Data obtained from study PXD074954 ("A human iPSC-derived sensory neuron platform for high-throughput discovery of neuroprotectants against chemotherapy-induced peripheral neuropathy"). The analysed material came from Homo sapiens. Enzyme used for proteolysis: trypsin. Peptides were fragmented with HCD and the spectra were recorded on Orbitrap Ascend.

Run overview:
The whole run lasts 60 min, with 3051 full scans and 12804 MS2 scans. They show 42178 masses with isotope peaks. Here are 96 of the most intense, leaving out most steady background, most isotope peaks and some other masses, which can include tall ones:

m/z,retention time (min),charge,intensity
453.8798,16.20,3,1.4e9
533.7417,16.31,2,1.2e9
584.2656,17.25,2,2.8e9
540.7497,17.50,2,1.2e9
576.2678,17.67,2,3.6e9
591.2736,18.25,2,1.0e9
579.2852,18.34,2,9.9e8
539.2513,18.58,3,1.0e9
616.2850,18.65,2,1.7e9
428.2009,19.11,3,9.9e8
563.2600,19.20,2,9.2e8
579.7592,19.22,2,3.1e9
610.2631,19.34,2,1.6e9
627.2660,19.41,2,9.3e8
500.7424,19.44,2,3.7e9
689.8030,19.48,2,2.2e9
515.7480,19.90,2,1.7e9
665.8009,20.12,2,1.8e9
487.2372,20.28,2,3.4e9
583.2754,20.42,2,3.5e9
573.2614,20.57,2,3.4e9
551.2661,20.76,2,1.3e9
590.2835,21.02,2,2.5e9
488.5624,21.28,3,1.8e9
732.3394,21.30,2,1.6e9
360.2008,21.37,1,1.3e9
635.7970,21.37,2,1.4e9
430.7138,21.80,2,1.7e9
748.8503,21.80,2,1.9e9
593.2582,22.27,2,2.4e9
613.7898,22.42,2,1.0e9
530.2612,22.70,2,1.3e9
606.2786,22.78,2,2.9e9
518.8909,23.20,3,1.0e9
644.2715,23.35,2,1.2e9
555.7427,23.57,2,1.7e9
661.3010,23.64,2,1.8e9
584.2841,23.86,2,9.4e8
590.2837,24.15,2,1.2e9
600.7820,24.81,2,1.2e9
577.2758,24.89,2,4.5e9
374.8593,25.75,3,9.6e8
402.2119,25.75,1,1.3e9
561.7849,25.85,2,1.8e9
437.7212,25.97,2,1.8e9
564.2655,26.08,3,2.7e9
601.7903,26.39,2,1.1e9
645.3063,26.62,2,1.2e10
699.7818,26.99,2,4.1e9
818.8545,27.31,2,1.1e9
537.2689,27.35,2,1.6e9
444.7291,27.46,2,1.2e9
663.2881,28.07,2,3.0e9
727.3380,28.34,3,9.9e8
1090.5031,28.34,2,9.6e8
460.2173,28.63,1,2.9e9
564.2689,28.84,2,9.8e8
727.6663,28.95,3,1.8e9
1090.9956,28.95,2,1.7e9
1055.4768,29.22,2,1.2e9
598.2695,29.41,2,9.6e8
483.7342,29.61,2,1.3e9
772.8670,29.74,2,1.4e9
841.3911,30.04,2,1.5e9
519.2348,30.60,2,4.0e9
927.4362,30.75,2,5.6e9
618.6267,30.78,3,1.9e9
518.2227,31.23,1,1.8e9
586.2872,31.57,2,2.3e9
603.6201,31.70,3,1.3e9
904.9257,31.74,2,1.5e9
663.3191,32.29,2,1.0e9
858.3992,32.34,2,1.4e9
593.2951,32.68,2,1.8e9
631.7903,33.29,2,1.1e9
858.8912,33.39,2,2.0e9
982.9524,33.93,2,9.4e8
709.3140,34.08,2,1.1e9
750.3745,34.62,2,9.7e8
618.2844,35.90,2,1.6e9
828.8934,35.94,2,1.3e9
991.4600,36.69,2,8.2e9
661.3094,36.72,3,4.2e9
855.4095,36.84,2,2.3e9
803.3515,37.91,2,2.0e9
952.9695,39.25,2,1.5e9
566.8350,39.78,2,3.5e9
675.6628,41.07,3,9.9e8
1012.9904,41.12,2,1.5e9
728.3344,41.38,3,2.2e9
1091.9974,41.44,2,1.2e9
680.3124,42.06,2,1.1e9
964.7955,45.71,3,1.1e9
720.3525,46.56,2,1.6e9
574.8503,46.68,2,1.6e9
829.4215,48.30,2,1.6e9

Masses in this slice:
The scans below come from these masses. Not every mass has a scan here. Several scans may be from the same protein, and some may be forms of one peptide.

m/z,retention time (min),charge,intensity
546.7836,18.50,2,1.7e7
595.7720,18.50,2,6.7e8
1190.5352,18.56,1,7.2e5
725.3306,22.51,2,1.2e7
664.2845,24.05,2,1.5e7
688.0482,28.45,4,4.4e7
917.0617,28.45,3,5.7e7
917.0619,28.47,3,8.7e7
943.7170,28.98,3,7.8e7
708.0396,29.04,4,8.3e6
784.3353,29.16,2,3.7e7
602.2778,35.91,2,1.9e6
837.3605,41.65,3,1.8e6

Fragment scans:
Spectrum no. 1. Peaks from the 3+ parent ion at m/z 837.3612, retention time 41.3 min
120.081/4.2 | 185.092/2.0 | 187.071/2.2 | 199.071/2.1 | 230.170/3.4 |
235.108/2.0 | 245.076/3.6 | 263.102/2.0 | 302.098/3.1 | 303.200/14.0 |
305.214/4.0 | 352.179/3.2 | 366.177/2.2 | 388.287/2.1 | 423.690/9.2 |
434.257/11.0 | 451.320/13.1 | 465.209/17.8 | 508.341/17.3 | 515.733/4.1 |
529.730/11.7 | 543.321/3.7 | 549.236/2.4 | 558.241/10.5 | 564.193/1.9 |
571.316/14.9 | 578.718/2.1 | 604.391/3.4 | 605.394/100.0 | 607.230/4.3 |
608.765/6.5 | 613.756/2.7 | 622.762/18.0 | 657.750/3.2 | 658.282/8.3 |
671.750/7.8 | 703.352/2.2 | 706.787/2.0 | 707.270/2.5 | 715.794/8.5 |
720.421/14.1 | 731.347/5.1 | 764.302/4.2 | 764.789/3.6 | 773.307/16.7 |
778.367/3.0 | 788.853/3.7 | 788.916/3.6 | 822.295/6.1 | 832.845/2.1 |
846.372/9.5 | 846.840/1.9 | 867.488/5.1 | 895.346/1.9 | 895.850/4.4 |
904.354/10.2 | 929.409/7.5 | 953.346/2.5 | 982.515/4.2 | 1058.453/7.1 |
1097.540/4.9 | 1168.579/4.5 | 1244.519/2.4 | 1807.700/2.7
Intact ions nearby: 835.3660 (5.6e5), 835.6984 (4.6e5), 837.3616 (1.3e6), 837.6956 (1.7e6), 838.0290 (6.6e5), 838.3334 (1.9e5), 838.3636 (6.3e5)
Identified fragments: 451.320: y1 +K(tmtpro), 508.341: y2 +G, 605.394: y3 +P, 303.200: y3++, 720.421: y4 +D, 867.488: y5 +F, 982.515: y6 +D, 1097.540: y7 +D, 1168.579: y8 +A, 832.845: y12++, 434.257: b1 +(tmtpro)-E, 571.316: b2 +H, 731.347: b3 +C(cam), 366.177: b3++, 846.372: b4 +D, 423.690: b4++, 578.718: b6++ +T(ph)E, 607.230: b7++ +G, 671.750: b8++ +E, 707.270: b9++ +A, 764.789: b10++ +D, 822.295: b11++ +D, 953.346: b13++ +FD, 929.409: b5-H3PO4, 465.209: b5-H3PO4++, 1058.453: b6-H3PO4, 529.730: b6-H3PO4++, 558.241: b7-H3PO4++, 1244.519: b8-H3PO4, 622.762: b8-H3PO4++, 658.282: b9-H3PO4++, 715.794: b10-H3PO4++, 773.307: b11-H3PO4++, 846.840: b12-H3PO4++, 1807.700: b13-H3PO4, 904.354: b13-H3PO4++, 543.321: a2, 703.352: a3, 187.071: int. EG, 235.108: int. DF-CO, 263.102: int. DF, 302.098: int. ADD, 120.081: Imm-F, 305.214: intact tag
Putative peptide: (tmtpro)-EHC(cam)DT(ph)EGEADDFDPGK(tmtpro)
ID confidence: 0.99
Protein: Bromodomain-containing protein 9 (BRD9, Q9H8M2)

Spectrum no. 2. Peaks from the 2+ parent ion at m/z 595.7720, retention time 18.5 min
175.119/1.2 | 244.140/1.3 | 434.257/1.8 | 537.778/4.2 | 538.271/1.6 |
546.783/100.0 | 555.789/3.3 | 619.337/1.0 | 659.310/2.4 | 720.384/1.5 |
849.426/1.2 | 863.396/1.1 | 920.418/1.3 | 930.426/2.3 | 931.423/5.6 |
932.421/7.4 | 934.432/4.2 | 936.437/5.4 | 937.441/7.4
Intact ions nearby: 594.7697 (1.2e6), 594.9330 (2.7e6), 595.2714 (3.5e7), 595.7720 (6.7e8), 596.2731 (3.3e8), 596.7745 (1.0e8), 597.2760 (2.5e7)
Identified fragments: 175.119: y1 +R, 434.257: b1 +(tmtpro)-E, 619.337: b3 +QG, 720.384: b4 +T, 849.426: b5 +E, 244.140: y2-H3PO4, 659.310: y6-H3PO4, 546.783: precursor-H3PO4++
Putative peptide: (tmtpro)-EQGTES(ph)R
ID confidence: 0.99
Protein: Lamina-associated polypeptide 2, isoforms beta/gamma (TMPO, P42167)

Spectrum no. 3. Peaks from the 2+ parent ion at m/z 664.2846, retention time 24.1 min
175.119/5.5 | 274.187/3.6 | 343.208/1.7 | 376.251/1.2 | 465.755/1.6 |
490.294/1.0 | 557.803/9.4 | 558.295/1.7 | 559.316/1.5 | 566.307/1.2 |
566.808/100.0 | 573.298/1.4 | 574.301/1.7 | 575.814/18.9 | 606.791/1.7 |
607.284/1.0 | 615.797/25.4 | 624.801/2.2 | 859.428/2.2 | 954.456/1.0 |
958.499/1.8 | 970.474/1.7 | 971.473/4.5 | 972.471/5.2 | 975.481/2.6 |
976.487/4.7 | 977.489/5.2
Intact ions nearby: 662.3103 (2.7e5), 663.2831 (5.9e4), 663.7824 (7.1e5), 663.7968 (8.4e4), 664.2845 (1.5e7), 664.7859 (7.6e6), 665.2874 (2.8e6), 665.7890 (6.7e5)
Identified fragments: 175.119: y1 +R, 274.187: y2 +V, 376.251: b1 +(tmtpro)-A, 490.294: b2 +N, 343.208: y3-H3PO4, 573.298: y5-H3PO4, 559.316: b3-H3PO4
Putative peptide: (tmtpro)-ANS(ph)TES(ph)VR
ID confidence: 0.80
Also possible: (tmtpro)-ANS(ph)T(ph)ESVR, probability 0.10
Protein: Neogenin (NEO1, Q92859)

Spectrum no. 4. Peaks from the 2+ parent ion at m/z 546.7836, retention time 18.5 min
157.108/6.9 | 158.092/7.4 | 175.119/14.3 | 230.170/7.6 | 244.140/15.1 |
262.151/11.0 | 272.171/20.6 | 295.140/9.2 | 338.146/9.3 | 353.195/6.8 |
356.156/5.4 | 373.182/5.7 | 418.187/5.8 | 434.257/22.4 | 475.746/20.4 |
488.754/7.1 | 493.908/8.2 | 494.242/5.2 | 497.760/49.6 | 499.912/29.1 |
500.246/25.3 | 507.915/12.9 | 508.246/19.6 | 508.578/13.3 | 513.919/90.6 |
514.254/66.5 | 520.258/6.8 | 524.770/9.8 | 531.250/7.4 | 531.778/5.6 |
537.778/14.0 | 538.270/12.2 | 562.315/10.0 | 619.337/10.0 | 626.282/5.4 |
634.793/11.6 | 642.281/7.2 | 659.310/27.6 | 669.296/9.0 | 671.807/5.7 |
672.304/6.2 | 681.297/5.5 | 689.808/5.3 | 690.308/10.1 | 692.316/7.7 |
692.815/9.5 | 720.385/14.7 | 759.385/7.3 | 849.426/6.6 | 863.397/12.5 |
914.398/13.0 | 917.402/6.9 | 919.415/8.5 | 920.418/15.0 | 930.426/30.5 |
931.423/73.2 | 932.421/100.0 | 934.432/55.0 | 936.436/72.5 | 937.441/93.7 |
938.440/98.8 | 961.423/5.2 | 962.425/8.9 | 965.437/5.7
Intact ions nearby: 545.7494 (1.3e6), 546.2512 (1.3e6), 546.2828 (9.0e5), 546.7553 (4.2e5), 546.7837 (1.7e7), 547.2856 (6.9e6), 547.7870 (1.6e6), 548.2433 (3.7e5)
Identified fragments: 175.119: y1 +R, 244.140: y2 +S(-h2o), 373.182: y3 +E, 531.250: y5 +GT, 659.310: y6 +Q, 434.257: b1 +(tmtpro)-E, 562.315: b2 +Q, 619.337: b3 +G, 720.385: b4 +T, 849.426: b5 +E, 157.108: y1-H2O, 158.092: y1-NH3, 356.156: y3-NH3, 642.281: y6-NH3, 537.778: precursor-H2O++, 538.270: precursor-NH3++
Putative peptide: (tmtpro)-EQGTES(-h2o)R
ID confidence: 0.40
Protein: Lamina-associated polypeptide 2, isoforms beta/gamma (TMPO, P42167), if the peptide is right

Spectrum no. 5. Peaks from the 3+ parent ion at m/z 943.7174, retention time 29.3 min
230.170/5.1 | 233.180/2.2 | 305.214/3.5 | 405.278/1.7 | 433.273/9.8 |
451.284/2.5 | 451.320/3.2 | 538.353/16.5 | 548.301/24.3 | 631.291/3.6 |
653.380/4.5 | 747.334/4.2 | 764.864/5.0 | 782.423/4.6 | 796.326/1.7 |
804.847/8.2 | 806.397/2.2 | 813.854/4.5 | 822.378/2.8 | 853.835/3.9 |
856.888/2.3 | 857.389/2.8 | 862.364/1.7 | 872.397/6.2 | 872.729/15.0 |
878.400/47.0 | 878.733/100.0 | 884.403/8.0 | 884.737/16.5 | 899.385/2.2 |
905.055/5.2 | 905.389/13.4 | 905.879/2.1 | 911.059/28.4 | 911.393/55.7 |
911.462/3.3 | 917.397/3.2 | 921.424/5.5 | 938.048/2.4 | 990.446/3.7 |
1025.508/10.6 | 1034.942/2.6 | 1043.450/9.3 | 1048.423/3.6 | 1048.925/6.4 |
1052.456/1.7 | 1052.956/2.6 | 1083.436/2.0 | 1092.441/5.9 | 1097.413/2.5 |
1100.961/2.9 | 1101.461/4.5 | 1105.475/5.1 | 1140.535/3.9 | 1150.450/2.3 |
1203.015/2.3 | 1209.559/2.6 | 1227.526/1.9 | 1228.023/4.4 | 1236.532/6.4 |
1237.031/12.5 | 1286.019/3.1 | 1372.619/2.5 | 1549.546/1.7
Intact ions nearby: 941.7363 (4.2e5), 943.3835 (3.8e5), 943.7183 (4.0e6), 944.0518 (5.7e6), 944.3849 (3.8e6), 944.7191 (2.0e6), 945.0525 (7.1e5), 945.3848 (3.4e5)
Identified fragments: 451.320: y1 +K(tmtpro), 538.353: y2 +S, 653.380: y3 +D, 782.423: y4 +E, 911.462: y5 +E, 1025.508: y6 +N, 1140.535: y7 +D, 813.854: y10++ +RYS(ph), 433.273: b1 +(tmtpro)-Q, 548.301: b2 +N(deam), 806.397: b5 +GSN, 921.424: b6 +D, 1209.559: y8-H3PO4, 1372.619: y9-H3PO4, 764.864: y10-H3PO4++, 804.847: y10-H2O++, 822.378: y11-H3PO4++, 862.364: y11-H2O++, 905.879: y12-H3PO4++, 1092.441: y16-H3PO4++, 990.446: b7-H3PO4, 1105.475: b8-H3PO4, 631.291: b9-H3PO4++, 796.326: b11-H3PO4++, 853.835: b12-H3PO4++, 1097.413: b16-H3PO4++, 405.278: a1, 911.059: precursor-H3PO4+++, 938.048: precursor-NH3+++, 305.214: intact tag, 911.393: precursor-H3PO4+++ 13C
Putative peptide: (tmtpro)-QN(deam)GSNDS(ph)DRYS(ph)DNEEDSK(tmtpro)
ID confidence: 0.90
Protein: Lamina-associated polypeptide 2, isoforms beta/gamma (TMPO, P42167)

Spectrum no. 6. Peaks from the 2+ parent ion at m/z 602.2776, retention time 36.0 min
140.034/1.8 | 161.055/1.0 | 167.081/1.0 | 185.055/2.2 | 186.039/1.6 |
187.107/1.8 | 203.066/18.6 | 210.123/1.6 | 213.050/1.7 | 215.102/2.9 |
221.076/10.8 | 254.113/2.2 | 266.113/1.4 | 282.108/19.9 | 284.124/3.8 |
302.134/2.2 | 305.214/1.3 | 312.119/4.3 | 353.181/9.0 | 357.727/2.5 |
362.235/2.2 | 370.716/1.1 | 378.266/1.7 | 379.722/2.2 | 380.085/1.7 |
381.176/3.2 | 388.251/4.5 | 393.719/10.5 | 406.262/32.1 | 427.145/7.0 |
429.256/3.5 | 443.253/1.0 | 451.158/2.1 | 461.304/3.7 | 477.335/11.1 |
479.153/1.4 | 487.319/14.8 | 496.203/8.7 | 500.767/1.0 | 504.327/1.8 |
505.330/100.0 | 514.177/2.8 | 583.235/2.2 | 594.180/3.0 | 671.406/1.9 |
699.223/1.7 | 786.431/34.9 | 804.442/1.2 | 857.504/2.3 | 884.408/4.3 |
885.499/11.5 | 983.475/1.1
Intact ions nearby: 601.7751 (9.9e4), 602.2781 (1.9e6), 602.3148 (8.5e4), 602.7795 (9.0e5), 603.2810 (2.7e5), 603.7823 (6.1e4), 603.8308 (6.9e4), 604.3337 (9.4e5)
Identified fragments: 221.076: y2 +DS, 699.223: y6, 406.262: b1 +(tmtpro)-T, 505.330: b2 +V, 884.408: b5 +PS(ph)D, 983.475: b6 +V, 203.066: y2-H2O, 302.134: y3-H2O, 487.319: b2-H2O, 671.406: b4-H3PO4, 786.431: b5-H3PO4, 885.499: b6-H3PO4, 378.266: a1, 477.335: a2, 187.107: int. DV-CO, 215.102: int. DV, 380.085: int. PS(ph)D, 479.153: int. VPS(ph)D, 594.180: int. PS(ph)DVD, 305.214: intact tag
Putative peptide: (tmtpro)-TVPS(ph)DVDS
ID confidence: 0.99
Protein: Receptor expression-enhancing protein 4 (REEP4, Q9H6H4)

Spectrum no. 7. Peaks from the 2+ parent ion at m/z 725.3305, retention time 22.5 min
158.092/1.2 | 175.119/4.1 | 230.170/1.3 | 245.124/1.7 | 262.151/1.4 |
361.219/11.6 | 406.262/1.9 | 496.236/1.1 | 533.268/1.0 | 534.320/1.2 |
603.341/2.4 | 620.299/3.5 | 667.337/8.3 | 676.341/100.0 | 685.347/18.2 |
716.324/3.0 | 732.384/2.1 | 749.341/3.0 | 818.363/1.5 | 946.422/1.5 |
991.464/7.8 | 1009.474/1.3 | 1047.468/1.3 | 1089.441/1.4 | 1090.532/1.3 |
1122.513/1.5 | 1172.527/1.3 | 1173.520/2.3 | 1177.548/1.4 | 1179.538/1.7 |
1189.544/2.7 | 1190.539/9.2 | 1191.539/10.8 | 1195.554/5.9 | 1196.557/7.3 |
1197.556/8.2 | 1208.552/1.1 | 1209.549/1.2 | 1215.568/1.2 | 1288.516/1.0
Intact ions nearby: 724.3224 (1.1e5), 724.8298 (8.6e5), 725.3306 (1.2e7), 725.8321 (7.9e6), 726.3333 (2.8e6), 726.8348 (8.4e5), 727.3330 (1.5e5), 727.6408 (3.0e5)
Identified fragments: 175.119: y1 +R, 262.151: y2 +S, 361.219: y3 +V, 533.268: y5 +GD, 620.299: y6 +S, 749.341: y7 +E, 406.262: b1 +(tmtpro)-T, 534.320: b2 +Q, 1089.441: b7, 158.092: y1-NH3, 245.124: y2-NH3, 818.363: y8-H3PO4, 946.422: y9-H3PO4, 603.341: b3-H3PO4, 732.384: b4-H3PO4, 991.464: b7-H3PO4, 1090.532: b8-H3PO4, 676.341: precursor-H3PO4++, 716.324: precursor-H2O++
Putative peptide: (tmtpro)-TQS(ph)ESGDVSR
ID confidence: 0.99
Protein: Lysine-specific demethylase 5A (KDM5A, P29375)

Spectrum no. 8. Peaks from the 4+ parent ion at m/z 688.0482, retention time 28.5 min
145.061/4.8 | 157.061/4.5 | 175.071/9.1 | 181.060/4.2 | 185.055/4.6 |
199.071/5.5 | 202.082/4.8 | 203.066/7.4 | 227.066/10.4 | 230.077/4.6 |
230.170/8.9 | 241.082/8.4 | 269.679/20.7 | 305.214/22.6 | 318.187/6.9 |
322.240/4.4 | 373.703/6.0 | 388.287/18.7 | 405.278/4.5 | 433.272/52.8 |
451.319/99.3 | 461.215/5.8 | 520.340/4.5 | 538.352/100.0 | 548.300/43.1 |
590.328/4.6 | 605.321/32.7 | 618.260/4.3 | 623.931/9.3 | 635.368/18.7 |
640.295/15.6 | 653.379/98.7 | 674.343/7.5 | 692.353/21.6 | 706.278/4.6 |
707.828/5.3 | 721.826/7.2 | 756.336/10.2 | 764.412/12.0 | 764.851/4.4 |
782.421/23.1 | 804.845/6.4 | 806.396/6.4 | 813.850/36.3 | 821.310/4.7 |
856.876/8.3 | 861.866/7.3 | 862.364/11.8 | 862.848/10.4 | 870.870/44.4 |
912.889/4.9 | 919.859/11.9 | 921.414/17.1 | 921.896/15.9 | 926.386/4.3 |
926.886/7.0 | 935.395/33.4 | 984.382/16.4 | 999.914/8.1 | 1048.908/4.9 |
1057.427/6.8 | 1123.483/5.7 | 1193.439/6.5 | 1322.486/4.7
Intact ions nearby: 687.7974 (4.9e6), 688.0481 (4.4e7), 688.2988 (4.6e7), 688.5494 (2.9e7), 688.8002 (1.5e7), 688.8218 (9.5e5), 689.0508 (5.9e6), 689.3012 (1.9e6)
Against scan 5, this peptide measures about 79.97 Da lighter. Shared peaks include that scan's b2, b5, b6, y1, y2, y3, y4 and y10++.
Identified fragments: 451.319: y1 +K(tmtpro), 538.352: y2 +S, 269.679: y2++, 653.379: y3 +D, 782.421: y4 +E, 813.850: y10++, 433.272: b1 +(tmtpro)-Q, 548.300: b2 +N(deam), 605.321: b3 +G, 692.353: b4 +S, 806.396: b5 +N, 921.414: b6 +D, 1123.483: b8 +SD, 640.295: b9++ +R, 919.859: b13++, 984.382: b14++ +E, 1048.908: b15++ +E, 520.340: y2-H2O, 635.368: y3-H2O, 318.187: y3-H2O++, 764.412: y4-H2O, 804.845: y10-H2O++, 862.364: y11-H2O++, 674.343: b4-H2O, 405.278: a1, 145.061: int. GS, 175.071: int. DS-CO, 185.055: int. DS-H2O, 202.082: int. SN, 203.066: int. DS, 230.077: int. ND, 305.214: intact tag
Putative peptide: (tmtpro)-QN(deam)GSNDSDRY(ph)SDNEEDSK(tmtpro)
ID confidence: 0.90
Protein: Lamina-associated polypeptide 2, isoforms beta/gamma (TMPO, P42167)

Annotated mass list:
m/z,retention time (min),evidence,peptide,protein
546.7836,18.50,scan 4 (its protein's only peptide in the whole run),(tmtpro)-EQGTES(-h2o)R (only a guess),"TMPO, if the peptide is right (rests on one peptide)"
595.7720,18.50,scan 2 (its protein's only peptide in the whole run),(tmtpro)-EQGTES(ph)R,TMPO (rests on one peptide)
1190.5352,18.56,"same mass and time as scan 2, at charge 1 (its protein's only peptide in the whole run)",(tmtpro)-EQGTES(ph)R,TMPO (rests on one peptide)
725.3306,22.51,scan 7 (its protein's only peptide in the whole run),(tmtpro)-TQS(ph)ESGDVSR,KDM5A (rests on one peptide)
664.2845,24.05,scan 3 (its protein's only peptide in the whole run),(tmtpro)-ANS(ph)TES(ph)VR (site uncertain),NEO1 (rests on one peptide)
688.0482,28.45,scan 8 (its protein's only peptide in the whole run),(tmtpro)-QN(deam)GSNDSDRY(ph)SDNEEDSK(tmtpro),TMPO (rests on one peptide)
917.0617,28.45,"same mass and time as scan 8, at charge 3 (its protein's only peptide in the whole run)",(tmtpro)-QN(deam)GSNDSDRY(ph)SDNEEDSK(tmtpro),TMPO (rests on one peptide)
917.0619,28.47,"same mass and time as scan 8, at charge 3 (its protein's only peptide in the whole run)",(tmtpro)-QN(deam)GSNDSDRY(ph)SDNEEDSK(tmtpro),TMPO (rests on one peptide)
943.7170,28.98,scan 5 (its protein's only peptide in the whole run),(tmtpro)-QN(deam)GSNDS(ph)DRYS(ph)DNEEDSK(tmtpro),TMPO (rests on one peptide)
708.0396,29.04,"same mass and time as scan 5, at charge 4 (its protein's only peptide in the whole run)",(tmtpro)-QN(deam)GSNDS(ph)DRYS(ph)DNEEDSK(tmtpro),TMPO (rests on one peptide)
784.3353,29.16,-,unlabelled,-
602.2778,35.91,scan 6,(tmtpro)-TVPS(ph)DVDS,REEP4
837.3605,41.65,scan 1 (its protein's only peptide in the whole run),(tmtpro)-EHC(cam)DT(ph)EGEADDFDPGK(tmtpro),BRD9 (rests on one peptide)

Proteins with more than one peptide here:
- Scans 2, 5 and 8: 2 peptides of Lamina-associated polypeptide 2, isoforms beta/gamma (TMPO, P42167). These scans cover residues 151-157 and 174-191 of its 454 residues. Scan 4 may belong here too.